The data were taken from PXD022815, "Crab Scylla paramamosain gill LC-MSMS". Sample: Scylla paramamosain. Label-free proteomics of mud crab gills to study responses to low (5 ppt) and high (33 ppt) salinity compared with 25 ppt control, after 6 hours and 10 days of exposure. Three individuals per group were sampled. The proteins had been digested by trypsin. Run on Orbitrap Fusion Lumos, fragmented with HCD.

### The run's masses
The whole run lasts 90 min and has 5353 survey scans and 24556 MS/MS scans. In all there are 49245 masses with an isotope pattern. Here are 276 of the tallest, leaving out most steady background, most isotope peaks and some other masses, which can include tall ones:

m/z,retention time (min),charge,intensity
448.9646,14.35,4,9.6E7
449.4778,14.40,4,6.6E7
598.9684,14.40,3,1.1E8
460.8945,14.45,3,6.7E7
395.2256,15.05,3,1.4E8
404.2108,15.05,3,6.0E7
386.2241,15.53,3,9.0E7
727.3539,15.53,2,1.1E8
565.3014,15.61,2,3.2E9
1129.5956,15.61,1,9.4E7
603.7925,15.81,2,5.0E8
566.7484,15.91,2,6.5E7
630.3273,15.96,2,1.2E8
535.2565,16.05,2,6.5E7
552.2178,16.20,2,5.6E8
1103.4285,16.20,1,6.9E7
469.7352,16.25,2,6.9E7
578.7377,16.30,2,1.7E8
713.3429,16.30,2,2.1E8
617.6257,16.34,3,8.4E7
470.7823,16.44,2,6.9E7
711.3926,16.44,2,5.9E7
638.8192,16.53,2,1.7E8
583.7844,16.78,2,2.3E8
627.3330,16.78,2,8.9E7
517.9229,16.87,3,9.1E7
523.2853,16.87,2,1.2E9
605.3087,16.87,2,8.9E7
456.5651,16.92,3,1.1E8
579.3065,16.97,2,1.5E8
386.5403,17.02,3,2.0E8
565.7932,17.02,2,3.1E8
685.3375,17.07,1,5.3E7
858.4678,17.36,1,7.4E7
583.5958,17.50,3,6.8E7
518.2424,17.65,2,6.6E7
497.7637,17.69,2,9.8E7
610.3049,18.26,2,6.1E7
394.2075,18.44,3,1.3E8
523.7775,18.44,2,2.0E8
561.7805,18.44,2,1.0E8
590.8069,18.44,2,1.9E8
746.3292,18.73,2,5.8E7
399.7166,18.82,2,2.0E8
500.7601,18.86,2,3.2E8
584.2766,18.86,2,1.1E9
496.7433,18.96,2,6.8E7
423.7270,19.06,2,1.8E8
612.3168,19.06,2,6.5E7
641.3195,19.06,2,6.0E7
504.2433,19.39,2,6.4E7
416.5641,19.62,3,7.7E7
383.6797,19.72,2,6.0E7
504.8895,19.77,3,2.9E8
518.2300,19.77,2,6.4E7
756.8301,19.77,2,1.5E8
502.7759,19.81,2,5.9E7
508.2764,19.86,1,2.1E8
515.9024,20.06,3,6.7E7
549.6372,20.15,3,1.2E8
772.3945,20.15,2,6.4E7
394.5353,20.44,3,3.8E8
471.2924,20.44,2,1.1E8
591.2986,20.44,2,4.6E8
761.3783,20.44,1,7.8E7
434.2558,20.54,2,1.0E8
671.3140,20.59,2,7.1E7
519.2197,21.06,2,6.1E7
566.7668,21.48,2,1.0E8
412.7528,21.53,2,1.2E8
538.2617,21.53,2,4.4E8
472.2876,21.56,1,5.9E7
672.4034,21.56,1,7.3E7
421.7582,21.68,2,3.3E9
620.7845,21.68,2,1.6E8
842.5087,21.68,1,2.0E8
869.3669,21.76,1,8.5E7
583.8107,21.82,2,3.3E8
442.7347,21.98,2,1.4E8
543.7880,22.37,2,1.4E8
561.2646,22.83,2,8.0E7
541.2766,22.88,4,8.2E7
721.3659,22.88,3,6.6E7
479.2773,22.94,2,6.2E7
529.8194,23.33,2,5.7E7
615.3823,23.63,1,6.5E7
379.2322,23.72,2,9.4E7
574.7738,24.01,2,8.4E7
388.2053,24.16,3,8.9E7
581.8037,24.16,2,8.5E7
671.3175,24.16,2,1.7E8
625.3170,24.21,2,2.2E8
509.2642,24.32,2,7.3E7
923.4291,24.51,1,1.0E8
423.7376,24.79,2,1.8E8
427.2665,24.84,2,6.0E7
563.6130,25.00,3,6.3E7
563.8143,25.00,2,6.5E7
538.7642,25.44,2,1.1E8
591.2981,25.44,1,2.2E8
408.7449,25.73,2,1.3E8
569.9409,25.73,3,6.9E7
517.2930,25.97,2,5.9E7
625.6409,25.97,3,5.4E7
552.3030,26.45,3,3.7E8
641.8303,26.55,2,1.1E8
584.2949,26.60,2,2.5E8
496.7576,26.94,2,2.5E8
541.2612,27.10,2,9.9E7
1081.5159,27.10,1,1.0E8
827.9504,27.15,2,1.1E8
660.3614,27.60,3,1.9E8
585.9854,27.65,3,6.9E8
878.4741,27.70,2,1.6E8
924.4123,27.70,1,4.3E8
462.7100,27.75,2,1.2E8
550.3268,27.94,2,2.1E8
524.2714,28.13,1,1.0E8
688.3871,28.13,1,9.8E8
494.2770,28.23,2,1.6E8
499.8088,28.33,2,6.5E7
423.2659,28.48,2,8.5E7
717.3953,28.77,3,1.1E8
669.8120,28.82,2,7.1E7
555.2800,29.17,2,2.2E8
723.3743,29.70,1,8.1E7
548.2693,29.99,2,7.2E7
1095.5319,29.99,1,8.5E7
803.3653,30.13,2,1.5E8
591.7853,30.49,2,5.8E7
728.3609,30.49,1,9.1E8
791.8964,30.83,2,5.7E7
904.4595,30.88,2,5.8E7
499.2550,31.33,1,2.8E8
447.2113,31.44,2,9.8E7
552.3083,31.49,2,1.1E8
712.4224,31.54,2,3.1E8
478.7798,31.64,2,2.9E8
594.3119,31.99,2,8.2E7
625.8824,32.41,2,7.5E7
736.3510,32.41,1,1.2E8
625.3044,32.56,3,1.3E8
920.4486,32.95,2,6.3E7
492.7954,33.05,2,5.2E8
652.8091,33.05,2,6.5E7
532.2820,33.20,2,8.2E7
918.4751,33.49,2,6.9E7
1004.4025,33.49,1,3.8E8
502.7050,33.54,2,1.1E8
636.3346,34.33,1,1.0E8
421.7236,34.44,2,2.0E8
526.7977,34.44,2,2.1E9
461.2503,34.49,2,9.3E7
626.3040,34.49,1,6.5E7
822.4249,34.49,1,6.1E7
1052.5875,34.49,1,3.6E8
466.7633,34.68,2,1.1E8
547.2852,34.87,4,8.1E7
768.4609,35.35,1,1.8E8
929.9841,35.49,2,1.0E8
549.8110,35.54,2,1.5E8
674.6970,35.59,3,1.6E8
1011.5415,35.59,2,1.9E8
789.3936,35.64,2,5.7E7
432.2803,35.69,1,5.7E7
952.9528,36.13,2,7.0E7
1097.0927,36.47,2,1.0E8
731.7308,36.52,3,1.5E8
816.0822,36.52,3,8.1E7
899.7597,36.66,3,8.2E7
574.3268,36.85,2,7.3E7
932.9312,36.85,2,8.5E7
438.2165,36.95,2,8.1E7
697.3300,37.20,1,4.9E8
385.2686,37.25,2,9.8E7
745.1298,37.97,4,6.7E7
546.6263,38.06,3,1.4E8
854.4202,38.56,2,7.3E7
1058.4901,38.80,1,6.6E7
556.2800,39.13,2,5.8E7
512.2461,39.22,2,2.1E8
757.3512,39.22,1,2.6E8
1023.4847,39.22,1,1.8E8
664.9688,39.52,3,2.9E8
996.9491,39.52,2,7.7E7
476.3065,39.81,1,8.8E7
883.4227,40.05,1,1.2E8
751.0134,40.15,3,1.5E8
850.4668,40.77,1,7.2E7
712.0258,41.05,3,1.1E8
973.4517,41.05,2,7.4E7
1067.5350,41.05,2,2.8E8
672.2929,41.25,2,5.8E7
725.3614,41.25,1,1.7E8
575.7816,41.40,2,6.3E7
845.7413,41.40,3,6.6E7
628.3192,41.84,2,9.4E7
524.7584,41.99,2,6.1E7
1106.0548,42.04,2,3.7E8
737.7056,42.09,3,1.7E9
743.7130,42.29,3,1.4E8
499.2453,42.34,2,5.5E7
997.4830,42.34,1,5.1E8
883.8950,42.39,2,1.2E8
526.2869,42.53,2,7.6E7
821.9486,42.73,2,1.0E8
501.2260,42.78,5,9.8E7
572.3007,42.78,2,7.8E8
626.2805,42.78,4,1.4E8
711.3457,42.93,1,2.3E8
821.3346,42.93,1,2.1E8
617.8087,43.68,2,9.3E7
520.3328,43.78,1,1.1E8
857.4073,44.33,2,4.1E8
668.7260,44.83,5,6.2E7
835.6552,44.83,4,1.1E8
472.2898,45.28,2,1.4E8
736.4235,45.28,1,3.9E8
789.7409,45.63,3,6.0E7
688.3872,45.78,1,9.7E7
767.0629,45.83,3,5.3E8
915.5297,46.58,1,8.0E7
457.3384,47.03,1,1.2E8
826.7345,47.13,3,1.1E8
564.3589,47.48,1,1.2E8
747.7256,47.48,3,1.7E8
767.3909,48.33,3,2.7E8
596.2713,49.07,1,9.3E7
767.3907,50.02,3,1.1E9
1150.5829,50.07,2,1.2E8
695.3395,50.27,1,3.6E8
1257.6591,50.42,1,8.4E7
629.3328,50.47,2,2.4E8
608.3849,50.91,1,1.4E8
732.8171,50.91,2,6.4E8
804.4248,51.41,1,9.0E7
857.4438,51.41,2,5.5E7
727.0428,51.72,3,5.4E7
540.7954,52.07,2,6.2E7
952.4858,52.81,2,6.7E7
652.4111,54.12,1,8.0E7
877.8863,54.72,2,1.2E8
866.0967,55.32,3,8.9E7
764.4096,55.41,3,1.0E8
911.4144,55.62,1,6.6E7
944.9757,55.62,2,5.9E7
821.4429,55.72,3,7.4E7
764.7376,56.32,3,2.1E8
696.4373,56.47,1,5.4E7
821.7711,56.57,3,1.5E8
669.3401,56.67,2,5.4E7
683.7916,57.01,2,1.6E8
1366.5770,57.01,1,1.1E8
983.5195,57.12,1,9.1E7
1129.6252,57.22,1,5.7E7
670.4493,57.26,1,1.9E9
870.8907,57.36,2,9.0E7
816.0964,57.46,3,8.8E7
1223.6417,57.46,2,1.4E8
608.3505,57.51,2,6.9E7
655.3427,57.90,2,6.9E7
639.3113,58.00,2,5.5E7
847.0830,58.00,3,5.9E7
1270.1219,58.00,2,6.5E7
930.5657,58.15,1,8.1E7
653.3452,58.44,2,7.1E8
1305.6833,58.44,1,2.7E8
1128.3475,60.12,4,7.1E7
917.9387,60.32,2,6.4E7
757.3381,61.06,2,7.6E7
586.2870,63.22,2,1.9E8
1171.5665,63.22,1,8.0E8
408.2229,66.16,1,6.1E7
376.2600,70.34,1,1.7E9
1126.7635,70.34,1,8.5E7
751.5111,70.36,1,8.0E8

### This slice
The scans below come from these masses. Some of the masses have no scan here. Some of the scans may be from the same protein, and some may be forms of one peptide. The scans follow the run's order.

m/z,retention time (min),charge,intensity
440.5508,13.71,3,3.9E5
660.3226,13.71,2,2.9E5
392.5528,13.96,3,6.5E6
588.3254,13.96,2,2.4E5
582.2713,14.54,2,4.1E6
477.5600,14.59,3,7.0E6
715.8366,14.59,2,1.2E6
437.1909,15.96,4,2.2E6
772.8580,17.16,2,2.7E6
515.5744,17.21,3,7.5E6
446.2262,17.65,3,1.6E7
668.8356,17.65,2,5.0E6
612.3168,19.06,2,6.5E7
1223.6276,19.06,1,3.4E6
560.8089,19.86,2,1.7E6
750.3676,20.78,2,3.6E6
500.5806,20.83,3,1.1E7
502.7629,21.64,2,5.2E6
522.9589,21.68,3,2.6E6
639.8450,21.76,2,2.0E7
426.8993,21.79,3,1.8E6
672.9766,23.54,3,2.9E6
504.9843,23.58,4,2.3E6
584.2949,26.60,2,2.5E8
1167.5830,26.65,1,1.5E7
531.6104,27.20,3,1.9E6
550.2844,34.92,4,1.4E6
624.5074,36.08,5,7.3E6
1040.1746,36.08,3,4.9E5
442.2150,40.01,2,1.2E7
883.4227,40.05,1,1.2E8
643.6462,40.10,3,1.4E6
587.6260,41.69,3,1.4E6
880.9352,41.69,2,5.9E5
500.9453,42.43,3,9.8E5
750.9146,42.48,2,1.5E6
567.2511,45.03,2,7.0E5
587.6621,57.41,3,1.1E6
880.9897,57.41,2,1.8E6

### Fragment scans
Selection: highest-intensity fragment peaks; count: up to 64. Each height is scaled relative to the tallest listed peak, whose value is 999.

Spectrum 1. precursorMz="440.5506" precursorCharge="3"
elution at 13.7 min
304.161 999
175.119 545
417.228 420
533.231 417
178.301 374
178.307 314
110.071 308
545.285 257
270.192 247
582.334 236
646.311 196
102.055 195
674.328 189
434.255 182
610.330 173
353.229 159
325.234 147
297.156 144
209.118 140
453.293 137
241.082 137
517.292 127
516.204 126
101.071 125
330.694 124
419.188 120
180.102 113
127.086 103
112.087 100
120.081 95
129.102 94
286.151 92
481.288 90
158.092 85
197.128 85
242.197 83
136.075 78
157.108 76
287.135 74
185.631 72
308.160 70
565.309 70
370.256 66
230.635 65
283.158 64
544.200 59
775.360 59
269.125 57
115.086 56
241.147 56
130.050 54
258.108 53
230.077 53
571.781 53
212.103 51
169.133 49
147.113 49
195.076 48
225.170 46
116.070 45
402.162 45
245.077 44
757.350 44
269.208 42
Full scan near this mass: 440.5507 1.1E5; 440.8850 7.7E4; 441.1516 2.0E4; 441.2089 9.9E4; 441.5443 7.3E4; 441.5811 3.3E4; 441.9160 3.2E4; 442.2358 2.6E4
Best hit: RLM(+15.99)QELNDER (prob. 99%)
Protein: Tyrosinase copper-binding domain-containing protein (O3P69_015363, A0AAW0T582)
Peaks accounted for:
mz,ion
101.071,imm Q
102.055,imm E
112.087,imm R-NH3
127.086,b2-NH3^2+
157.108,y1-H2O
158.092,y1-NH3
175.119,y1
209.118,b3^2+
230.077,int(ND)
242.197,a2
245.077,int(DE)
258.108,int(QE)
270.192,b2
286.151,y2-H2O
287.135,y2-NH3
304.161,y2
353.229,b3-CH4SO
402.162,y3-NH3
417.228,b3
419.188,y3
481.288,b4-CH4SO
516.204,y4-NH3
517.292,a4
533.231,y4
545.285,b4
610.330,b5-CH4SO
646.311,y5
674.328,b5
757.350,y6-H2O
775.360,y6

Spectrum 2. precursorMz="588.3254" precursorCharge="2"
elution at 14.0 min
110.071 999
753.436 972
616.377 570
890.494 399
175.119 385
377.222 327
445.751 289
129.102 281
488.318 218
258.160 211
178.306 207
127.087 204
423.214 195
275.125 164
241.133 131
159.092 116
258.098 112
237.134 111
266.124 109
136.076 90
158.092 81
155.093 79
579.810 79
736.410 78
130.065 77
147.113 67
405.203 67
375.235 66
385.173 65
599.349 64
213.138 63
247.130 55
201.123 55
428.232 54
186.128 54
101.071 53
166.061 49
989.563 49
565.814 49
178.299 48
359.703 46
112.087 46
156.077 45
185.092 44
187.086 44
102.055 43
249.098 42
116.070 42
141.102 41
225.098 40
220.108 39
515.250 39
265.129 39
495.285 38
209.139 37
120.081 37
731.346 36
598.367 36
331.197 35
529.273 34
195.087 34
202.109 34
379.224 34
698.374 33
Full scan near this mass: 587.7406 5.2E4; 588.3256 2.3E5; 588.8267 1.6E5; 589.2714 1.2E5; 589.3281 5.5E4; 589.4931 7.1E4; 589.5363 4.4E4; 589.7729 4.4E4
Best hit: WVHHQLTVR (prob. 99%)
Protein: Tyrosinase copper-binding domain-containing protein (O3P69_015363, A0AAW0T582)
Peaks accounted for:
mz,ion
101.071,imm Q
110.071,imm H
112.087,imm R-NH3
158.092,y1-NH3
159.092,imm W
175.119,y1
201.123,int(TV)
209.139,int(VH-CO)
237.134,int(VH)
247.130,int(HH-CO)
258.160,a2
266.124,int(HQ)
275.125,int(HH)
375.235,y3
377.222,y6^2+
405.203,b3-H2O
423.214,b3
445.751,y7^2+
488.318,y4
495.285,y8^2+
579.810,prec-NH3^2+
598.367,y5-H2O
599.349,y5-NH3
616.377,y5
736.410,y6-NH3
753.436,y6
890.494,y7
989.563,y8

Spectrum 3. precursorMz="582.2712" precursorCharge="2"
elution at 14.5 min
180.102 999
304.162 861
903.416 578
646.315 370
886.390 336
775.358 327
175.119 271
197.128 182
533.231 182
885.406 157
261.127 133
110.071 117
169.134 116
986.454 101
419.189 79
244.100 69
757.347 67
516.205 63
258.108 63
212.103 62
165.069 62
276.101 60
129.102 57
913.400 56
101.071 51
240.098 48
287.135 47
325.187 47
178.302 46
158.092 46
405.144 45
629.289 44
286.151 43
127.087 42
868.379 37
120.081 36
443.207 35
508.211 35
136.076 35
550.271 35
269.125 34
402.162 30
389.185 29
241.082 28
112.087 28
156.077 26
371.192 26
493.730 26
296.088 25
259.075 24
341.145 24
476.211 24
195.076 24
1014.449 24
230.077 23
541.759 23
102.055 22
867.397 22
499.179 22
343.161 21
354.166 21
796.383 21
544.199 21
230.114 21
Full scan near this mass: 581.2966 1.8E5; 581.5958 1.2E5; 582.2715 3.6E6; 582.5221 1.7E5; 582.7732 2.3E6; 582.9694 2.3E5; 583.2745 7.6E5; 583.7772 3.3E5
Against scan 1, the neutral mass is about 156.10 Da lighter. The peaks in common include that scan's y1, y2, y3, y4, y5 and y6. Moved by the same mass: scan 1's b3 to 261.127 (b2 here), b4 to 389.185 (b3 here).
Best hit: LM(+15.99)QELNDER (prob. 99%)
Protein: Tyrosinase copper-binding domain-containing protein (O3P69_015363, A0AAW0T582)
Peaks accounted for:
mz,ion
101.071,imm Q
102.055,imm E
112.087,imm R-NH3
158.092,y1-NH3
175.119,y1
197.128,b2-CH4SO
230.077,int(ND)
230.114,int(QE-CO)
240.098,int(QE-H2O)
258.108,int(QE)
261.127,b2
276.101,int(M(+15.99)Q)
286.151,y2-H2O
287.135,y2-NH3
304.162,y2
325.187,b3-CH4SO
343.161,int(LND)
371.192,int(QEL)
389.185,b3
402.162,y3-NH3
405.144,int(M(+15.99)QE)
419.189,y3
443.207,y7-H2O^2+
516.205,y4-NH3
533.231,y4
550.271,prec-CH4SO^2+
629.289,y5-NH3
646.315,y5
757.347,y6-H2O
775.358,y6
796.383,b7-CH4SO
885.406,y7-H2O
886.390,y7-NH3
903.416,y7
986.454,y8-CH4SO

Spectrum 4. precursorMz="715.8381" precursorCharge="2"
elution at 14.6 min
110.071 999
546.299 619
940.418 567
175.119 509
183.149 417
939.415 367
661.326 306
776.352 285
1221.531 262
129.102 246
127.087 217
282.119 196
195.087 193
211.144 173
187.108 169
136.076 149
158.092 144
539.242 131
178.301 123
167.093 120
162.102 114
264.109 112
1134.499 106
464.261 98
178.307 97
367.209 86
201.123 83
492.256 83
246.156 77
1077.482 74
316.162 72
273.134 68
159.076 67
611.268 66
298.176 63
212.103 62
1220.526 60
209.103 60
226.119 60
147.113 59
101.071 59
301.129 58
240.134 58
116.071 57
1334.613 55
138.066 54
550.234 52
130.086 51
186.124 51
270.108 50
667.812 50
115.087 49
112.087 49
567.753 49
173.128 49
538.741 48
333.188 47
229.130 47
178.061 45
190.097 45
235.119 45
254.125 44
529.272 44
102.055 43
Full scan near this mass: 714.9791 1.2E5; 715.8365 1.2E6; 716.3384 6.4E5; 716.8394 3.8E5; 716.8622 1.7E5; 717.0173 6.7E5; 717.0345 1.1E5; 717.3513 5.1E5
Best hit: PLSGHYDDGGVSAR (prob. 99%)
Protein: Tyrosinase copper-binding domain-containing protein (O3P69_015363, A0AAW0T582)
Peaks accounted for:
mz,ion
110.071,imm H
112.087,imm R-NH3
136.076,imm Y
158.092,y1-NH3
159.076,int(SA)
167.093,int(GH-CO)
173.128,int(LS-CO)
175.119,y1
183.149,a2
187.108,int(VS)
195.087,int(GH)
201.123,int(LS)
211.144,b2
229.130,y2-NH3
246.156,y2
264.109,int(SGH-H2O)
273.134,int(HY-CO)
282.119,int(SGH)
298.176,b3
301.129,int(HY)
316.162,y3-NH3
333.188,y3
464.261,a5
492.256,b5
529.272,y6-NH3
538.741,y10^2+
546.299,y6
661.326,y7
776.352,y8
939.415,y9
1220.526,y12

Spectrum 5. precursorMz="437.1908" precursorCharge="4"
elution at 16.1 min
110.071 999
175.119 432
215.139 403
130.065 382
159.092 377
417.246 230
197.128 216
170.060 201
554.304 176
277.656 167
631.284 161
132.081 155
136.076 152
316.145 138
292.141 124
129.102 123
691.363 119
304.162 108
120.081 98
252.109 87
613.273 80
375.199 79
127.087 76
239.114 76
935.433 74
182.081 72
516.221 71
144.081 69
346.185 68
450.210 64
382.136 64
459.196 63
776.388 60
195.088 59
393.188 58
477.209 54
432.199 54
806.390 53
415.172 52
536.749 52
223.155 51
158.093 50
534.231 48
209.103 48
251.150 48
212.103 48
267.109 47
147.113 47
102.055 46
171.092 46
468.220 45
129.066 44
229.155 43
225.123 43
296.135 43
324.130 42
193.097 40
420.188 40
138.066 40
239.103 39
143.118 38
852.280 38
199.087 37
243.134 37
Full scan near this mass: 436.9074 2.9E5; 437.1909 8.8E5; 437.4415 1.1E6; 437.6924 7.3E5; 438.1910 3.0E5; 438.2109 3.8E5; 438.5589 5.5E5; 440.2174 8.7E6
Best hit: WWDDAHEDHHIER (prob. 99%)
Protein: Tyrosinase copper-binding domain-containing protein (O3P69_015363, A0AAW0T582)
Peaks accounted for:
mz,ion
102.055,imm E
110.071,imm H
158.093,y1-NH3
159.092,imm W
175.119,y1
209.103,int(AH)
215.139,int(IE-CO)
223.155,int(HI-CO)
225.123,int(IE-H2O)
239.114,int(HE-CO)
243.134,int(IE)
251.150,int(HI)
267.109,int(HE)
277.656,y4^2+
304.162,y2
324.130,int(DAH)
346.185,y5^2+
382.136,int(HED)
417.246,y3
420.188,y10^3+
468.220,y7^2+
536.749,y8^2+
554.304,y4
691.363,y5
806.390,y6
935.433,y7

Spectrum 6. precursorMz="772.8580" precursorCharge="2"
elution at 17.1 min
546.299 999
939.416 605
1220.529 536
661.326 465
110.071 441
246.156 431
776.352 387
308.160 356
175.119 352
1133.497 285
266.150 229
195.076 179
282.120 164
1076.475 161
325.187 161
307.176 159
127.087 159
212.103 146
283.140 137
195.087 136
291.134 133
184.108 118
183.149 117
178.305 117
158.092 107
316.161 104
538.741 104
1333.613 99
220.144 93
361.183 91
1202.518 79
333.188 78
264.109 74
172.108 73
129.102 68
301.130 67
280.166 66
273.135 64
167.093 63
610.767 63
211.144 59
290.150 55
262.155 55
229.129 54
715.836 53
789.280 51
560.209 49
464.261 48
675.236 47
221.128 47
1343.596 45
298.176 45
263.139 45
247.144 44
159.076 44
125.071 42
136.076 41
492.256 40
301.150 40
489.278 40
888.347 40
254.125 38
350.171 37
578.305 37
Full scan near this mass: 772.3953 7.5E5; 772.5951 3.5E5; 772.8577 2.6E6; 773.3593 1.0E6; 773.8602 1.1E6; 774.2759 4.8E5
Compared with scan 4, the neutral mass is about 114.04 Da heavier. Shared peaks include scan 4's y2, y3, y6, y7, y8, y9, y10^2+ and y12. Moved by the same mass: scan 4's b2 to 325.187 (b3 here).
Best hit: NPLSGHYDDGGVSAR (prob. 99%)
Protein: Tyrosinase copper-binding domain-containing protein (O3P69_015363, A0AAW0T582)
Peaks accounted for:
mz,ion
110.071,imm H
136.076,imm Y
158.092,y1-NH3
159.076,int(SA)
167.093,int(GH-CO)
175.119,y1
183.149,int(PL-CO)
184.108,a2
195.076,b2-NH3
195.087,int(GH)
211.144,int(PL)
212.103,b2
229.129,y2-NH3
246.156,y2
264.109,int(SGH-H2O)
273.135,int(HY-CO)
280.166,int(PLS-H2O)
282.120,int(SGH)
298.176,int(PLS)
301.130,int(HY)
301.150,int(GGVS)
307.176,b3-H2O
308.160,b3-NH3
316.161,y3-NH3
325.187,b3
333.188,y3
489.278,y5
492.256,int(PLSGH)
538.741,y10^2+
546.299,y6
610.767,y12^2+
661.326,y7
715.836,y14^2+
776.352,y8
939.416,y9
1076.475,y10
1133.497,y11
1202.518,y12-H2O
1220.529,y12
1333.613,y13

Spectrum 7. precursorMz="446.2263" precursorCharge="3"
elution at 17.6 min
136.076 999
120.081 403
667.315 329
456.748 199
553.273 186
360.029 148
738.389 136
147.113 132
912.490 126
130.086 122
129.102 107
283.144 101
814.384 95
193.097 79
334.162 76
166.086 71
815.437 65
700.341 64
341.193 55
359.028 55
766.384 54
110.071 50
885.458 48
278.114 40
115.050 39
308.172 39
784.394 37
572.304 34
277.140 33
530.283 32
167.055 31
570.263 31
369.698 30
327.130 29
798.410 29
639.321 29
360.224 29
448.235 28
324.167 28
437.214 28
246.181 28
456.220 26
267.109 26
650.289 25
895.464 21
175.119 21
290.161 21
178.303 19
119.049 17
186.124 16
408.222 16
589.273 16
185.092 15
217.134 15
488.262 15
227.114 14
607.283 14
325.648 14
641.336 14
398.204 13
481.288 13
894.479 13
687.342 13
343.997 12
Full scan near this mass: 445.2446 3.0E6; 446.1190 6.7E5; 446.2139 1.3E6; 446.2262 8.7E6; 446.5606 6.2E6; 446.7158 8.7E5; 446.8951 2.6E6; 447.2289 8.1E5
Best hit: GGYFPSRPDNVK (prob. 99%)
Protein: Tyrosinase copper-binding domain-containing protein (O3P69_015363, A0AAW0T582)
Peaks accounted for:
mz,ion
115.050,b2
120.081,imm F
129.102,y1-H2O
130.086,y1-NH3
136.076,imm Y
147.113,y1
185.092,int(PS)
246.181,y2
278.114,b3
327.130,int(PDN)
341.193,int(PSR)
360.224,y3
408.222,y7^2+
448.235,y8-NH3^2+
456.220,int(SRPD)
456.748,y8^2+
488.262,int(FPSR)
530.283,y9^2+
553.273,int(PSRPD)
572.304,y5
667.315,int(PSRPDN)
798.410,y7-NH3
815.437,y7
894.479,y8-H2O
895.464,y8-NH3
912.490,y8

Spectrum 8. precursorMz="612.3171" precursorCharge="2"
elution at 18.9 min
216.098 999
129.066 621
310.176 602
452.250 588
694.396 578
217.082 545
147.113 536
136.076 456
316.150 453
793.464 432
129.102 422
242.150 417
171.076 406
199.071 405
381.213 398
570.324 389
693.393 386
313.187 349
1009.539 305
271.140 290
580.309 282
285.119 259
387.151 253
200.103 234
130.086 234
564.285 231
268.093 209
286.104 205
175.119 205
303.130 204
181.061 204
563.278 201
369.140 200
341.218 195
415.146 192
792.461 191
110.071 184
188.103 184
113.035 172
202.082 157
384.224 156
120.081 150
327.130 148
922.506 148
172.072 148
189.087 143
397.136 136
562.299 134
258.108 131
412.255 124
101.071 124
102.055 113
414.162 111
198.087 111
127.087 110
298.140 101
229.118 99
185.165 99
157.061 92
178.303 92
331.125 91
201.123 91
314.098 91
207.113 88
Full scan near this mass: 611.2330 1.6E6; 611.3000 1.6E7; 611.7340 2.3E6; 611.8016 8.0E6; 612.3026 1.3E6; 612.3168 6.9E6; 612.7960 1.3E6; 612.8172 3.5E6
Best hit: TNSEVIQAAYK (prob. 99%)
Protein: Tyrosinase copper-binding domain-containing protein (O3P69_015363, A0AAW0T582)
Peaks accounted for:
mz,ion
101.071,imm Q
102.055,imm E
129.102,y1-H2O
130.086,y1-NH3
136.076,imm Y
147.113,y1
188.103,a2
198.087,b2-H2O
199.071,b2-NH3
216.098,b2
271.140,int(QAA)
285.119,b3-H2O
286.104,b3-NH3
298.140,int(SEV-H2O)
303.130,b3
310.176,y2
313.187,int(IQA)
316.150,int(SEV)
331.125,int(NSE)
341.218,int(VIQ)
381.213,y3
384.224,int(IQAA)
412.255,int(VIQA)
414.162,b4-H2O
415.146,b4-NH3
452.250,y4
563.278,y5-NH3
580.309,y5
693.393,y6
792.461,y7

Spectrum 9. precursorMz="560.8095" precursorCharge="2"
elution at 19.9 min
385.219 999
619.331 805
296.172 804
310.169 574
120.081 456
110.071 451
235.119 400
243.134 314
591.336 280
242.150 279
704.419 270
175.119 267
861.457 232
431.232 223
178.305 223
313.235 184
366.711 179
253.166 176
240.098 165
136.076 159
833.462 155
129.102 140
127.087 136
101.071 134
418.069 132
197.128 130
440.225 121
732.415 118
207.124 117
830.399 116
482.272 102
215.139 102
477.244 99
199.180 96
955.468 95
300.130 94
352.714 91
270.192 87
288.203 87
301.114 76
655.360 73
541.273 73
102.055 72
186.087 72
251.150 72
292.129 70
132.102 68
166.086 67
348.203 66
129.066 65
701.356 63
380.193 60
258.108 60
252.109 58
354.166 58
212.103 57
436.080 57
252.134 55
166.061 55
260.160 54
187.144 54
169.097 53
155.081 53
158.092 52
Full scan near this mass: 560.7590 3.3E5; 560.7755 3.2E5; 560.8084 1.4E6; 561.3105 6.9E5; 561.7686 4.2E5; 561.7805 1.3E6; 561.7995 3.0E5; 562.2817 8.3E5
Best hit: IRDPHLEQL (prob. 99%)
Protein: Tyrosinase copper-binding domain-containing protein (O3P69_015363, A0AAW0T582)
Peaks accounted for:
mz,ion
101.071,imm Q
102.055,imm E
110.071,imm H
132.102,y1
242.150,y2-H2O
243.134,y2-NH3
253.166,b2-NH3
260.160,y2
270.192,b2
310.169,b5^2+
348.203,int(PHL)
366.711,b6^2+
380.193,int(HLE)
385.219,b3
431.232,b7^2+
477.244,int(PHLE)
482.272,b4
591.336,a5
619.331,b5
704.419,a6
732.415,b6
833.462,a7
861.457,b7

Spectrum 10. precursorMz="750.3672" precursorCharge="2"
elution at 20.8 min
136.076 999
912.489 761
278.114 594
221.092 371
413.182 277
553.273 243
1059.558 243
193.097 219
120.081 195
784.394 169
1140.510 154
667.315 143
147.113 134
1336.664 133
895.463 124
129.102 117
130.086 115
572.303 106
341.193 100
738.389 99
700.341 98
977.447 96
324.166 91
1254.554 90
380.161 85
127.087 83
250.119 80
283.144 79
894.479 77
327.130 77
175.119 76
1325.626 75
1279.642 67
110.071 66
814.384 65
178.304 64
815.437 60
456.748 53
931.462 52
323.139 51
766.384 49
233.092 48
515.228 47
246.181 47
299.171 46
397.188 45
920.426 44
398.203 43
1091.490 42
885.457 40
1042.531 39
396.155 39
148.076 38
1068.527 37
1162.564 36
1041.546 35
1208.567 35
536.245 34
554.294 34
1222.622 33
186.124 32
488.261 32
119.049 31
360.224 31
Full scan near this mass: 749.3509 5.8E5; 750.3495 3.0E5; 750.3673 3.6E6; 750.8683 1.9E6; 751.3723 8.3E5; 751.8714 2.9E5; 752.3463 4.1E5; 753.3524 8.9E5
Against scan 7, the neutral mass is about 163.06 Da heavier. Recurring here: that scan's y1, y2, y3, y5, y7, y8 and y8^2+. Moved by the same mass: scan 7's b2 to 278.114 (b3 here).
Best hit: YGGYFPSRPDNVK (prob. 99%)
Protein: Tyrosinase copper-binding domain-containing protein (O3P69_015363, A0AAW0T582)
Peaks accounted for:
mz,ion
120.081,imm F
129.102,y1-H2O
130.086,y1-NH3
136.076,imm Y
147.113,y1
193.097,a2
221.092,b2
246.181,y2
250.119,a3
278.114,b3
327.130,int(PDN)
341.193,int(PSR)
360.224,y3
456.748,y8^2+
488.261,int(FPSR)
553.273,int(PSRPD)
554.294,y5-H2O
572.303,y5
667.315,int(PSRPDN)
815.437,y7
894.479,y8-H2O
895.463,y8-NH3
912.489,y8
1041.546,y9-H2O
1042.531,y9-NH3
1059.558,y9
1140.510,b10
1222.622,y10
1254.554,b11
1279.642,y11
1336.664,y12

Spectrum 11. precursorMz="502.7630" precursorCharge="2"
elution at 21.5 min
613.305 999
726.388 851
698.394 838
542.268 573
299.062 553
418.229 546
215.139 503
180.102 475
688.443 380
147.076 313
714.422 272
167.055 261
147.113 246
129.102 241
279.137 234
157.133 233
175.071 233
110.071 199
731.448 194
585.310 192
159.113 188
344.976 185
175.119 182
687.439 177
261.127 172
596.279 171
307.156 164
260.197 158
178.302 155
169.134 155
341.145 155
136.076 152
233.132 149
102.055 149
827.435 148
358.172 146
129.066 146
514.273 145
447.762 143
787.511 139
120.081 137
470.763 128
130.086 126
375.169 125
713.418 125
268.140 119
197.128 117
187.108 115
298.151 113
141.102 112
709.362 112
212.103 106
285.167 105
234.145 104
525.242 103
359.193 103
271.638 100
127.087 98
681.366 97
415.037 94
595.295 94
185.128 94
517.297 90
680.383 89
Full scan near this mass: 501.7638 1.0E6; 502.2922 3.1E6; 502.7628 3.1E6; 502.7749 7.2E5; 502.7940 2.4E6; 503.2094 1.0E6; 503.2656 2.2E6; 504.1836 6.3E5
Best hit: QRQEALM(+15.99)L (prob. 98%)
Protein: Tyrosinase copper-binding domain-containing protein (O3P69_015363, A0AAW0T582)
Peaks accounted for:
mz,ion
102.055,imm E
215.139,y2-CH4SO
261.127,y2-H2O
268.140,b2-NH3
271.638,b4^2+
279.137,y2
285.167,b2
298.151,b5-H2O^2+
307.156,b5^2+
470.763,prec-CH4SO^2+
514.273,a4
525.242,b4-NH3
542.268,b4
585.310,a5
595.295,b5-H2O
596.279,b5-NH3
613.305,b5
698.394,a6
709.362,b6-NH3
726.388,b6

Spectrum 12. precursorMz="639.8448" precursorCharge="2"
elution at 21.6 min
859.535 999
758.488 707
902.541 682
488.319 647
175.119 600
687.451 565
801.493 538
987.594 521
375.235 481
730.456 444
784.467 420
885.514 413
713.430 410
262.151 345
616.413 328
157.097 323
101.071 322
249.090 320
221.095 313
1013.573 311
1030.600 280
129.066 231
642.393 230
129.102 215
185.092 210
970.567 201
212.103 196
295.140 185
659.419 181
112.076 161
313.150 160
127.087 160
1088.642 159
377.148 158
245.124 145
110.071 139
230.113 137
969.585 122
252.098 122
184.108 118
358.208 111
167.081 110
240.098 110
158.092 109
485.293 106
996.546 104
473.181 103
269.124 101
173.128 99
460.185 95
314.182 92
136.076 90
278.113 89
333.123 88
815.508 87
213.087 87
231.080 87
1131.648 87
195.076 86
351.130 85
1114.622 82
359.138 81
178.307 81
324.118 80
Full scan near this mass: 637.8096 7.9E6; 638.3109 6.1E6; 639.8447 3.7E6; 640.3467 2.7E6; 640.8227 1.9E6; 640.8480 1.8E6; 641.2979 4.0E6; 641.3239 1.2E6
Best hit: M(+15.99)TQTAAK(+43.01)ILSR (prob. 90%)
Protein: Tyrosinase copper-binding domain-containing protein (O3P69_015363, A0AAW0T582)
Peaks accounted for:
mz,ion
101.071,imm Q
158.092,y1-NH3
175.119,y1
185.092,b2-CH4SO
212.103,int(TQ-H2O)
221.095,a2
230.113,int(TQ)
231.080,b2-H2O
245.124,y2-NH3
249.090,b2
262.151,y2
313.150,b3-CH4SO
314.182,int(AAK(+43.01))
358.208,y3-NH3
359.138,b3-H2O
375.235,y3
377.148,b3
460.185,b4-H2O
488.319,y4
642.393,y5-NH3
659.419,y5
713.430,y6-NH3
730.456,y6
784.467,y7-NH3
801.493,y7
885.514,y8-NH3
902.541,y8
1013.573,y9-NH3
1030.600,y9
1114.622,y10-NH3
1131.648,y10

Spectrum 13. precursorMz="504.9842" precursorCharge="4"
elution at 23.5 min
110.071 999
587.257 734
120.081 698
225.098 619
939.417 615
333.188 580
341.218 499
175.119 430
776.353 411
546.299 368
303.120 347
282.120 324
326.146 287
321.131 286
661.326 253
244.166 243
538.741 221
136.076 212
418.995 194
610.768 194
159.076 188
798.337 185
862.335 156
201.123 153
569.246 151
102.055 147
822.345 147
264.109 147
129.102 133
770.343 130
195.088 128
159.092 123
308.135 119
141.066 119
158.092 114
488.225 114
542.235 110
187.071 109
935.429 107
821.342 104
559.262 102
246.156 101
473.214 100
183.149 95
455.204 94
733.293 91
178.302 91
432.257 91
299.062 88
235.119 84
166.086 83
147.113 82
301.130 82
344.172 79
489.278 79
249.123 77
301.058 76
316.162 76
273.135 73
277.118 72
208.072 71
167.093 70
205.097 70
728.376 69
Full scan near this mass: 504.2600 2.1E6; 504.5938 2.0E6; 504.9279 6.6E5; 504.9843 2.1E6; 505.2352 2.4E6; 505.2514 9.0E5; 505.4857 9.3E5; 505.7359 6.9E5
Compared with scan 6, this peptide measures about 472.21 Da heavier. Shared peaks include scan 6's y3, y5, y6, y7, y8, y9, y10^2+ and y12^2+.
Best hit: SHTFNPLSGHYDDGGVSAR (prob. 99%)
Protein: Tyrosinase copper-binding domain-containing protein (O3P69_015363, A0AAW0T582)
Peaks accounted for:
mz,ion
110.071,imm H
120.081,imm F
136.076,imm Y
141.066,int(SA-H2O)
158.092,y1-NH3
159.076,int(SA)
167.093,int(GH-CO)
175.119,y1
195.088,int(GH)
201.123,int(LS)
225.098,b2
246.156,y2
249.123,int(TF)
264.109,int(SGH-H2O)
273.135,int(HY-CO)
282.120,int(SGH)
301.130,int(HY)
308.135,b3-H2O
316.162,y3-NH3
326.146,b3
333.188,y3
432.257,y4
455.204,b4-H2O
473.214,b4
489.278,y5
538.741,y10^2+
546.299,y6
559.262,a5
569.246,b5-H2O
587.257,b5
610.768,y12^2+
661.326,y7
776.353,y8
939.417,y9

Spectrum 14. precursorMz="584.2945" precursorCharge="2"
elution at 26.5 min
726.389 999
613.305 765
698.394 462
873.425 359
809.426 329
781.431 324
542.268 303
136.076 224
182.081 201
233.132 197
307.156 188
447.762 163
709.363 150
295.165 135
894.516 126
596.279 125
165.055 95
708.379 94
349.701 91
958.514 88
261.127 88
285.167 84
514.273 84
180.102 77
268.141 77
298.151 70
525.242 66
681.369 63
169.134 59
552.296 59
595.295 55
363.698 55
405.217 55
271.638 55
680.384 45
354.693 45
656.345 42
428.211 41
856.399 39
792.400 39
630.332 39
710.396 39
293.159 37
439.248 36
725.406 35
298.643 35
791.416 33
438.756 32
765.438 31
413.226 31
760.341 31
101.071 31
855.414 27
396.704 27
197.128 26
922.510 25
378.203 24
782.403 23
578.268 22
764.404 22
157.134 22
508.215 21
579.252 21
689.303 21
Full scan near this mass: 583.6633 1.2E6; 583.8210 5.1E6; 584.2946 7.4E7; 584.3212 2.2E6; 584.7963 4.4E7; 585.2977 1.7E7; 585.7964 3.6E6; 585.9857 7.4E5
Compared with scan 11, the neutral mass is about 163.06 Da heavier. Shared peaks include scan 11's b2, b4, b4^2+, b5, b5^2+ and b6.
Best hit: QRQEALM(+15.99)LY (prob. 99%)
Protein: Tyrosinase copper-binding domain-containing protein (O3P69_015363, A0AAW0T582)
Peaks accounted for:
mz,ion
101.071,a1
136.076,imm Y
182.081,y1
233.132,int(LM(+15.99)-CO)
261.127,int(LM(+15.99))
268.141,b2-NH3
271.638,b4^2+
285.167,b2
295.165,y2
298.151,b5-H2O^2+
298.643,b5-NH3^2+
307.156,b5^2+
354.693,b6-H2O^2+
363.698,b6^2+
378.203,y3-CH4SO
413.226,b3
428.211,b7-H2O^2+
514.273,a4
525.242,b4-NH3
542.268,b4
552.296,prec-CH4SO^2+
595.295,b5-H2O
596.279,b5-NH3
613.305,b5
698.394,a6
708.379,b6-H2O
709.363,b6-NH3
726.389,b6
809.426,b7-CH4SO
855.414,b7-H2O
856.399,b7-NH3
873.425,b7
922.510,b8-CH4SO

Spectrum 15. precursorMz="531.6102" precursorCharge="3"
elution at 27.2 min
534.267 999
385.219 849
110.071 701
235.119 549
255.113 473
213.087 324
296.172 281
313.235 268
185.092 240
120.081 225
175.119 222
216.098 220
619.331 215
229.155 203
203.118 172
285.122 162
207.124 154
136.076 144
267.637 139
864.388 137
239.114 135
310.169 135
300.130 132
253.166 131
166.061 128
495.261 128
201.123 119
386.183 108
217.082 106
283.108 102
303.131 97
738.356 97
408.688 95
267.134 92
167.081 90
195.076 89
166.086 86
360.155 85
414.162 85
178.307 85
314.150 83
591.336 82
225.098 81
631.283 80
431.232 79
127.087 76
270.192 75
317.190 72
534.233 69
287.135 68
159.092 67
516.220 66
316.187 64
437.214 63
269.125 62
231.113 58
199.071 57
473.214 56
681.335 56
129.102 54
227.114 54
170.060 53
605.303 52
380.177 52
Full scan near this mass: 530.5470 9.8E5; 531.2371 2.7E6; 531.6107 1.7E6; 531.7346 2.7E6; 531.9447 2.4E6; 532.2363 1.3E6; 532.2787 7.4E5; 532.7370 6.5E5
Compared with scan 9, the neutral mass is about 472.20 Da heavier. Shared peaks include that scan's b2, b3, b5, b5^2+ and b7^2+.
Best hit: IRDPHLEQLSHTF (prob. 99%)
Protein: Tyrosinase copper-binding domain-containing protein (O3P69_015363, A0AAW0T582)
Peaks accounted for:
mz,ion
110.071,imm H
120.081,imm F
127.087,b2-NH3^2+
166.086,y1
253.166,b2-NH3
267.134,y2
270.192,b2
310.169,b5^2+
385.219,b3
386.183,y3-H2O
431.232,b7^2+
473.214,y4-H2O
495.261,b8^2+
591.336,a5
605.303,int(PHLEQ)
619.331,b5

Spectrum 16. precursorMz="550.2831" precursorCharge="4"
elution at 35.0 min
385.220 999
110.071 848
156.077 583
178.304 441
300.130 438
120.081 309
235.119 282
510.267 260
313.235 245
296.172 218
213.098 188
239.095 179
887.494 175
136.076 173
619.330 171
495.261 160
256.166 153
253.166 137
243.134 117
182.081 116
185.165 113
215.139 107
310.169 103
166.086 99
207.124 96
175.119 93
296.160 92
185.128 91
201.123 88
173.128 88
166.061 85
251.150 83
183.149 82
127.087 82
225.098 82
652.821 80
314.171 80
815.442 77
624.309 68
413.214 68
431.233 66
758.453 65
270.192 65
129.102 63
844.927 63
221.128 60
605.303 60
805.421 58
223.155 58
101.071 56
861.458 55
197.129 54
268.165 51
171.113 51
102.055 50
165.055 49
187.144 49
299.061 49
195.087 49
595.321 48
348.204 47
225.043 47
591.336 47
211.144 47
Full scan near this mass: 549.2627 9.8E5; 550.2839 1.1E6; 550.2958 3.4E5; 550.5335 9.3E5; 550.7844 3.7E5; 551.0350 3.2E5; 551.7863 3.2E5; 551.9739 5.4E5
Relative to scan 15, this peptide measures about 605.29 Da heavier. Recurring here: scan 15's b2, b3, b5, b5^2+, b7^2+ and b8^2+.
Best hit: IRDPHLEQLSHTFNPLSGH (prob. 99%)
Protein: Tyrosinase copper-binding domain-containing protein (O3P69_015363, A0AAW0T582)
Peaks accounted for:
mz,ion
101.071,imm Q
102.055,imm E
110.071,imm H
120.081,imm F
127.087,b2-NH3^2+
156.077,y1
173.128,int(LS-CO)
183.149,int(PL-CO)
195.087,y2-H2O
201.123,int(LS)
207.124,int(PH-CO)
211.144,int(PL)
213.098,y2
215.139,int(LE-CO)
223.155,int(HL-CO)
225.098,int(SH)
235.119,int(PH)
243.134,int(LE)
251.150,int(HL)
253.166,b2-NH3
270.192,b2
300.130,y3
310.169,b5^2+
348.204,int(PHL)
385.220,b3
413.214,y4
431.233,b7^2+
495.261,b8^2+
510.267,y5
591.336,a5
595.321,b10^2+
605.303,y11^2+
619.330,b5
624.309,y6
844.927,b14^2+
861.458,b7

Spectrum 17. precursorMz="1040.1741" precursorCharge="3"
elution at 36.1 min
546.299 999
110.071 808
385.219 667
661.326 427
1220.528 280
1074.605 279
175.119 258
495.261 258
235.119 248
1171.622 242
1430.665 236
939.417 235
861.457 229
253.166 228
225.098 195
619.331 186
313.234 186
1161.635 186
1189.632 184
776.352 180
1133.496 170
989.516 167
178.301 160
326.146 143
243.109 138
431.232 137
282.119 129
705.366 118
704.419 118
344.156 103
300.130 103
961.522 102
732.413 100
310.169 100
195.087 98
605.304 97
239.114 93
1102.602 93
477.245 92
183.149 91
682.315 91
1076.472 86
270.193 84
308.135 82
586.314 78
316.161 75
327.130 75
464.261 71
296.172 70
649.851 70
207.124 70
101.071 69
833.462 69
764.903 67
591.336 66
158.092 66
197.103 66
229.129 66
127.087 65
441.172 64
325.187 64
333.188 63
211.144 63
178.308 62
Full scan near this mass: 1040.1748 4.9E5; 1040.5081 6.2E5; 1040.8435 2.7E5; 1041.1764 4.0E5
Against scan 16, the neutral mass is about 920.40 Da heavier. Shared peaks include scan 16's b2, b3, b5, b5^2+, b7, b7^2+ and b8^2+. Shifted by that mass: scan 16's y1 to 1076.472 (y10 here), y2 to 1133.496 (y11 here), y3 to 1220.528 (y12 here), y5 to 1430.665 (y14 here).
Best hit: IRDPHLEQLSHTFNPLSGHYDDGGVSAR (prob. 99%)
Protein: Tyrosinase copper-binding domain-containing protein (O3P69_015363, A0AAW0T582)
Peaks accounted for:
mz,ion
101.071,imm Q
110.071,imm H
127.087,b2-NH3^2+
158.092,y1-NH3
175.119,y1
183.149,int(PL-CO)
195.087,int(GH)
197.103,int(SH-CO)
207.124,int(PH-CO)
211.144,int(PL)
225.098,int(SH)
229.129,y2-NH3
235.119,int(PH)
239.114,int(HT)
253.166,b2-NH3
270.193,b2
282.119,int(SGH)
308.135,int(SHT-H2O)
310.169,b5^2+
316.161,y3-NH3
325.187,int(NPL)
326.146,int(SHT)
333.188,y3
385.219,b3
431.232,b7^2+
464.261,b4-H2O
477.245,int(PHLE)
495.261,b8^2+
546.299,y6
586.314,b10-H2O^2+
591.336,a5
605.304,int(PHLEQ)
619.331,b5
661.326,y7
704.419,a6
705.366,b12-H2O^2+
732.413,b6
776.352,y8
833.462,a7
861.457,b7
939.417,y9
961.522,a8
989.516,b8
1074.605,a9
1076.472,y10
1102.602,b9
1133.496,y11
1161.635,a10
1171.622,b10-H2O
1189.632,b10
1220.528,y12
1430.665,y14

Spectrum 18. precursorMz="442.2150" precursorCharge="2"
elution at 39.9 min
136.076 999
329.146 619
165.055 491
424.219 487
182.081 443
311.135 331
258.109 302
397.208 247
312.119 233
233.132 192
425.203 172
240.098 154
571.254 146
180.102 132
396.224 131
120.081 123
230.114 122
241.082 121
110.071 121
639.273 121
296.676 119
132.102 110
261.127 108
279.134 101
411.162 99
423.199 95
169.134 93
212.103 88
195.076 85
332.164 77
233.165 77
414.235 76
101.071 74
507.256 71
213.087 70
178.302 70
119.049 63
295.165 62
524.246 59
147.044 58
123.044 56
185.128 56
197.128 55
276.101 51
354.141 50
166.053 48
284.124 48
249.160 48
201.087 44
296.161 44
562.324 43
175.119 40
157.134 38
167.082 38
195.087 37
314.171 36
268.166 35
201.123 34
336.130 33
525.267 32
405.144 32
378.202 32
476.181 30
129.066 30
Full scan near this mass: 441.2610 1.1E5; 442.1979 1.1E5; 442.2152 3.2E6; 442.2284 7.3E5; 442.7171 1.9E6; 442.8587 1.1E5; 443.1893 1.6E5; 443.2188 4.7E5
Relative to scan 14, the neutral mass is about 284.16 Da lighter. Recurring here: that scan's y1 and y2. Moved by the same mass: scan 14's b4 to 258.109 (b2 here), b5 to 329.146 (b3 here).
Best hit: QEALM(+15.99)LY (prob. 95%)
Protein: Tyrosinase copper-binding domain-containing protein (O3P69_015363, A0AAW0T582)
Peaks accounted for:
mz,ion
101.071,a1
136.076,imm Y
157.134,int(AL-CO)
182.081,y1
185.128,int(AL)
201.087,int(EA)
230.114,a2
233.132,int(LM(+15.99)-CO)
240.098,b2-H2O
241.082,b2-NH3
258.109,b2
261.127,int(LM(+15.99))
295.165,y2
296.161,int(EAL-H2O)
311.135,b3-H2O
312.119,b3-NH3
314.171,int(EAL)
329.146,b3
332.164,int(ALM(+15.99))
378.202,y3-CH4SO
424.219,b4-H2O
425.203,b4-NH3
525.267,b5-CH4SO
562.324,y5-CH4SO
571.254,b5-H2O

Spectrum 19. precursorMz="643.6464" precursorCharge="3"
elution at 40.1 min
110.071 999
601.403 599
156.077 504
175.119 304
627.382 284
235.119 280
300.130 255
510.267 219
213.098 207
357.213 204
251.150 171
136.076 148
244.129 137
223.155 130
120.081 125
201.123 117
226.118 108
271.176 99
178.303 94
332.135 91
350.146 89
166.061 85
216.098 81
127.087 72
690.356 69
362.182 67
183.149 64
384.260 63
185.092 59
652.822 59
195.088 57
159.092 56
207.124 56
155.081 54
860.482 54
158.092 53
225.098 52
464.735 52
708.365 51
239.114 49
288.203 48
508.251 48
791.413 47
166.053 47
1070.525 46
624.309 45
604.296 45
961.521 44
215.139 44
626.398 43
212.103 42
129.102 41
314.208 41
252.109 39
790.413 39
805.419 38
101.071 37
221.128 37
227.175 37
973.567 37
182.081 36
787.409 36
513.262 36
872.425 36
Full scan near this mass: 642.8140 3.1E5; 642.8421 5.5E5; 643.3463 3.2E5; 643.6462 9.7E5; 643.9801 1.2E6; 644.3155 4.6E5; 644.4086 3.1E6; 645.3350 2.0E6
Relative to scan 16, this peptide measures about 269.19 Da lighter. The peaks in common include that scan's y1, y2, y3, y5 and y6. Moved by the same mass: scan 16's b5 to 350.146 (b3 here).
Best hit: DPHLEQLSHTFNPLSGH (prob. 90%)
Protein: Tyrosinase copper-binding domain-containing protein (O3P69_015363, A0AAW0T582)
Peaks accounted for:
mz,ion
101.071,imm Q
110.071,imm H
120.081,imm F
156.077,y1
185.092,a2
195.088,y2-H2O
213.098,y2
300.130,y3
332.135,b3-H2O
350.146,b3
508.251,int(HLEQ)
510.267,y5
624.309,y6
872.425,y8

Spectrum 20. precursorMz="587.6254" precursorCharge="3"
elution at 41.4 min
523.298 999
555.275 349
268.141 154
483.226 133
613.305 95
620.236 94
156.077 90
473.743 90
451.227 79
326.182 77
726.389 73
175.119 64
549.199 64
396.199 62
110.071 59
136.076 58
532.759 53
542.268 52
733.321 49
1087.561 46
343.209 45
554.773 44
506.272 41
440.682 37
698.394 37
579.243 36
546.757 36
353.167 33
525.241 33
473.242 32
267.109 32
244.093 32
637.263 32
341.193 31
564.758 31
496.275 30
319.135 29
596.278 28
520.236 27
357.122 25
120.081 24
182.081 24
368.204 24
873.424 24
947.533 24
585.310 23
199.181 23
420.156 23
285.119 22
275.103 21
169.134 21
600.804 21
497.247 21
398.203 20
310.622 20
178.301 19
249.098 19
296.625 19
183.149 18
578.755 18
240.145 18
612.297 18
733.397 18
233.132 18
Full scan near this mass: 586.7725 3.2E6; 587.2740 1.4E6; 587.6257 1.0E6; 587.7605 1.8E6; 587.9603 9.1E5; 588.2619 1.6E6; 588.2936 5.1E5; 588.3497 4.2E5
Against scan 14, the neutral mass is about 593.28 Da heavier. Shared peaks include scan 14's b4, b5, b6 and b7.
Best hit: QRQEALM(+15.99)LYDVLEH (prob. 99%)
Protein: Tyrosinase copper-binding domain-containing protein (O3P69_015363, A0AAW0T582)
Peaks accounted for:
mz,ion
110.071,imm H
136.076,imm Y
156.077,y1
267.109,y2-H2O
268.141,b2-NH3
285.119,y2
396.199,b3-NH3
398.203,y3
525.241,b4-NH3
542.268,b4
585.310,a5
596.278,b5-NH3
612.297,y5
613.305,b5
698.394,a6
726.389,b6
873.424,b7

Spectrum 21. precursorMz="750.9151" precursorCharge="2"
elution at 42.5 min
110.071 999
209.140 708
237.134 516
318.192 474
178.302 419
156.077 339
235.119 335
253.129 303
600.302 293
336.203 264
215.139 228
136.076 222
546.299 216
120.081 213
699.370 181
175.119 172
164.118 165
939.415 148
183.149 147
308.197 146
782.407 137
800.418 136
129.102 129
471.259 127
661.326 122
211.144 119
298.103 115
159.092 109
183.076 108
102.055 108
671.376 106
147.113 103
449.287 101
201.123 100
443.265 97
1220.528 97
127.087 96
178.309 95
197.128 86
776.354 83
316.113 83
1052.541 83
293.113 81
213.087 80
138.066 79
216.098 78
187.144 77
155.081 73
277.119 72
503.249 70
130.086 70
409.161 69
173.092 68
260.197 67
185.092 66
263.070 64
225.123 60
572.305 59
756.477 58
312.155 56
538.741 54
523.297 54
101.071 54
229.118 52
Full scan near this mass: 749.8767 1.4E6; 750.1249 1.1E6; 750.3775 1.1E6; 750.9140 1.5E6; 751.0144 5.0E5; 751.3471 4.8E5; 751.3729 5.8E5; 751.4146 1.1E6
Best hit: HVVLPPLYEVTPH (prob. 99%)
Protein: Tyrosinase copper-binding domain-containing protein (O3P69_015363, A0AAW0T582)
Peaks accounted for:
mz,ion
102.055,imm E
110.071,imm H
136.076,imm Y
138.066,y1-H2O
156.077,y1
209.140,a2
235.119,y2-H2O
237.134,b2
253.129,y2
308.197,int(LPP)
318.192,b3-H2O
336.203,b3
449.287,b4
471.259,int(PPLY)
503.249,int(PLYE)
600.302,int(PPLYE)
699.370,int(PPLYEV)
756.477,b7
1052.541,y9

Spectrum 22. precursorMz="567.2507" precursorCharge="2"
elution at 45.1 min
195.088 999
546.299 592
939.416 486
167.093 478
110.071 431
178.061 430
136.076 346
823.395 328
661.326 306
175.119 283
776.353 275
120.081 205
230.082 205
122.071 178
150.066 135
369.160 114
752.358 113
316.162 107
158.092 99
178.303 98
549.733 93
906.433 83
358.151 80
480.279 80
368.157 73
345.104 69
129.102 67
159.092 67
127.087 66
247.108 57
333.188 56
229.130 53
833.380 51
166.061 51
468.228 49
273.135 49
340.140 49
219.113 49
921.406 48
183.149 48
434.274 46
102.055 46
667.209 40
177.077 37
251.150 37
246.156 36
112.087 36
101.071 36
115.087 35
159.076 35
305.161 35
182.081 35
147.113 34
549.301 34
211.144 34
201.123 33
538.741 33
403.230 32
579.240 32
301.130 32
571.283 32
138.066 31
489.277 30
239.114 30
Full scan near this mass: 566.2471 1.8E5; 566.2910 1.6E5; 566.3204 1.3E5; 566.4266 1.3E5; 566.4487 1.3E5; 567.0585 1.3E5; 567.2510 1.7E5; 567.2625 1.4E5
Compared with scan 4, this peptide measures about 297.17 Da lighter. Shared peaks include that scan's y1, y2, y3, y6, y7, y8, y9 and y10^2+. Moved by the same mass: scan 4's b5 to 195.088 (b2 here).
Best hit: GHYDDGGVSAR (prob. 99%)
Protein: Tyrosinase copper-binding domain-containing protein (O3P69_015363, A0AAW0T582)
Peaks accounted for:
mz,ion
110.071,imm H
112.087,imm R-NH3
136.076,imm Y
158.092,y1-NH3
159.076,int(SA)
167.093,a2
175.119,y1
177.077,b2-H2O
195.088,b2
229.130,y2-NH3
246.156,y2
273.135,int(HY-CO)
301.130,int(HY)
316.162,y3-NH3
333.188,y3
340.140,b3-H2O
345.104,int(DDGG)
358.151,b3
489.277,y5
538.741,y10^2+
546.299,y6
661.326,y7
776.353,y8
921.406,y9-H2O
939.416,y9

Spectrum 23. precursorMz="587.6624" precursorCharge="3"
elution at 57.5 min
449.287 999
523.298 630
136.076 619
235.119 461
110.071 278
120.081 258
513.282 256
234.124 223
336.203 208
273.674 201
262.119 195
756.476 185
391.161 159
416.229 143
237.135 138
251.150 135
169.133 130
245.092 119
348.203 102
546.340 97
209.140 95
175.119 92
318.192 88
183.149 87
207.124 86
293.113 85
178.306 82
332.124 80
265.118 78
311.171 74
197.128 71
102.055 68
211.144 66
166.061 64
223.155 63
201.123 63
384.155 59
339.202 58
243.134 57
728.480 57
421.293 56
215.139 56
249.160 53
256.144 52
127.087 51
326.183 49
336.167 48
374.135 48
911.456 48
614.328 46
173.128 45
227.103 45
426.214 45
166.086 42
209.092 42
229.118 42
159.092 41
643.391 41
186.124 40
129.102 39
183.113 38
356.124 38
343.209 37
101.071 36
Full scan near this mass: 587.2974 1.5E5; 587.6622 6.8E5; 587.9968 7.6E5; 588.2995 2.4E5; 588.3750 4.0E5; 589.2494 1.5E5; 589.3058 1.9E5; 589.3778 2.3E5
Relative to scan 21, the neutral mass is about 260.15 Da heavier. The peaks in common include that scan's b2, b3, b4 and b7. Moved by the same mass: scan 21's y1 to 416.229 (y3 here), y2 to 513.282 (y4 here).
Best hit: HVVLPPLYEVTPHLF (prob. 99%)
Protein: Tyrosinase copper-binding domain-containing protein (O3P69_015363, A0AAW0T582)
Peaks accounted for:
mz,ion
102.055,imm E
110.071,imm H
120.081,imm F
136.076,imm Y
166.086,y1
173.128,int(VT-CO)
183.113,int(VT-H2O)
183.149,int(LP-CO)
201.123,int(VT)
207.124,int(PH-CO)
209.140,a2
211.144,int(LP)
223.155,int(HL-CO)
229.118,int(EV)
235.119,int(PH)
237.135,b2
251.150,int(HL)
265.118,int(YE-CO)
273.674,b5^2+
293.113,int(YE)
318.192,b3-H2O
336.167,int(TPH)
336.203,b3
348.203,int(PHL)
416.229,y3
421.293,a4
449.287,b4
513.282,y4
546.340,b5
614.328,y5
643.391,b6
728.480,a7
756.476,b7

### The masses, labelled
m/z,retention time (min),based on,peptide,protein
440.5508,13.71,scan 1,RLM(+15.99)QELNDER,Tyrosinase copper-binding domain-containing protein (A0AAW0T582)
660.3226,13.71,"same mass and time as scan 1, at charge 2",RLM(+15.99)QELNDER,Tyrosinase copper-binding domain-containing protein (A0AAW0T582)
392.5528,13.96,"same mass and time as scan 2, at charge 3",WVHHQLTVR,Tyrosinase copper-binding domain-containing protein (A0AAW0T582)
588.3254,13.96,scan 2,WVHHQLTVR,Tyrosinase copper-binding domain-containing protein (A0AAW0T582)
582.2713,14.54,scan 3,LM(+15.99)QELNDER,Tyrosinase copper-binding domain-containing protein (A0AAW0T582)
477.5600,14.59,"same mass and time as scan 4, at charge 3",PLSGHYDDGGVSAR,Tyrosinase copper-binding domain-containing protein (A0AAW0T582)
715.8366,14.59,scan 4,PLSGHYDDGGVSAR,Tyrosinase copper-binding domain-containing protein (A0AAW0T582)
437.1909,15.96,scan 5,WWDDAHEDHHIER,Tyrosinase copper-binding domain-containing protein (A0AAW0T582)
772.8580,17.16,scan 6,NPLSGHYDDGGVSAR,Tyrosinase copper-binding domain-containing protein (A0AAW0T582)
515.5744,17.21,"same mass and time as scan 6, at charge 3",NPLSGHYDDGGVSAR,Tyrosinase copper-binding domain-containing protein (A0AAW0T582)
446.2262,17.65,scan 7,GGYFPSRPDNVK,Tyrosinase copper-binding domain-containing protein (A0AAW0T582)
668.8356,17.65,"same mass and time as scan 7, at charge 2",GGYFPSRPDNVK,Tyrosinase copper-binding domain-containing protein (A0AAW0T582)
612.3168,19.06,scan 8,TNSEVIQAAYK,Tyrosinase copper-binding domain-containing protein (A0AAW0T582)
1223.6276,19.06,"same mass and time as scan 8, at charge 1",TNSEVIQAAYK,Tyrosinase copper-binding domain-containing protein (A0AAW0T582)
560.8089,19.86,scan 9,IRDPHLEQL,Tyrosinase copper-binding domain-containing protein (A0AAW0T582)
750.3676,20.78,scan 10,YGGYFPSRPDNVK,Tyrosinase copper-binding domain-containing protein (A0AAW0T582)
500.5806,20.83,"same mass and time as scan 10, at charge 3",YGGYFPSRPDNVK,Tyrosinase copper-binding domain-containing protein (A0AAW0T582)
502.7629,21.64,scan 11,QRQEALM(+15.99)L,Tyrosinase copper-binding domain-containing protein (A0AAW0T582)
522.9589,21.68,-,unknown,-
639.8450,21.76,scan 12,M(+15.99)TQTAAK(+43.01)ILSR,Tyrosinase copper-binding domain-containing protein (A0AAW0T582)
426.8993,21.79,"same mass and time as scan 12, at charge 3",M(+15.99)TQTAAK(+43.01)ILSR,Tyrosinase copper-binding domain-containing protein (A0AAW0T582)
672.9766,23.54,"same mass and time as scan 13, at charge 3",SHTFNPLSGHYDDGGVSAR,Tyrosinase copper-binding domain-containing protein (A0AAW0T582)
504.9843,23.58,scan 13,SHTFNPLSGHYDDGGVSAR,Tyrosinase copper-binding domain-containing protein (A0AAW0T582)
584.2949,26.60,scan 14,QRQEALM(+15.99)LY,Tyrosinase copper-binding domain-containing protein (A0AAW0T582)
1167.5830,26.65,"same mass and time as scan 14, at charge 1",QRQEALM(+15.99)LY,Tyrosinase copper-binding domain-containing protein (A0AAW0T582)
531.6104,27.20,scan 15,IRDPHLEQLSHTF,Tyrosinase copper-binding domain-containing protein (A0AAW0T582)
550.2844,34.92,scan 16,IRDPHLEQLSHTFNPLSGH,Tyrosinase copper-binding domain-containing protein (A0AAW0T582)
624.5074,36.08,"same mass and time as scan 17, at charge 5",IRDPHLEQLSHTFNPLSGHYDDGGVSAR,Tyrosinase copper-binding domain-containing protein (A0AAW0T582)
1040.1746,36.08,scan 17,IRDPHLEQLSHTFNPLSGHYDDGGVSAR,Tyrosinase copper-binding domain-containing protein (A0AAW0T582)
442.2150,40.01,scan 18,QEALM(+15.99)LY,Tyrosinase copper-binding domain-containing protein (A0AAW0T582)
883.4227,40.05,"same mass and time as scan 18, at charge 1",QEALM(+15.99)LY,Tyrosinase copper-binding domain-containing protein (A0AAW0T582)
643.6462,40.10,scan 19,DPHLEQLSHTFNPLSGH,Tyrosinase copper-binding domain-containing protein (A0AAW0T582)
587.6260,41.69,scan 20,QRQEALM(+15.99)LYDVLEH,Tyrosinase copper-binding domain-containing protein (A0AAW0T582)
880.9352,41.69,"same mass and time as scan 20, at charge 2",QRQEALM(+15.99)LYDVLEH,Tyrosinase copper-binding domain-containing protein (A0AAW0T582)
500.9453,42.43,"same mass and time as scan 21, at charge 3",HVVLPPLYEVTPH,Tyrosinase copper-binding domain-containing protein (A0AAW0T582)
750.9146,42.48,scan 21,HVVLPPLYEVTPH,Tyrosinase copper-binding domain-containing protein (A0AAW0T582)
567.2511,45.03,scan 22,GHYDDGGVSAR,Tyrosinase copper-binding domain-containing protein (A0AAW0T582)
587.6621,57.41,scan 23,HVVLPPLYEVTPHLF,Tyrosinase copper-binding domain-containing protein (A0AAW0T582)
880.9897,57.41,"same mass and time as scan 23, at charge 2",HVVLPPLYEVTPHLF,Tyrosinase copper-binding domain-containing protein (A0AAW0T582)

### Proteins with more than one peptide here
- Scans 1, 2, 3, 4, 5, 6, 7, 8, 9, 10, 11, 12, 13, 14, 15, 16, 17, 18, 19, 20, 21, 22 and 23: 23 peptides of Tyrosinase copper-binding domain-containing protein (O3P69_015363, A0AAW0T582). These scans cover residues 49-86, 101-114, 153-178, 181-191, 226-238, 245-253 and 287-299 of its 676 residues.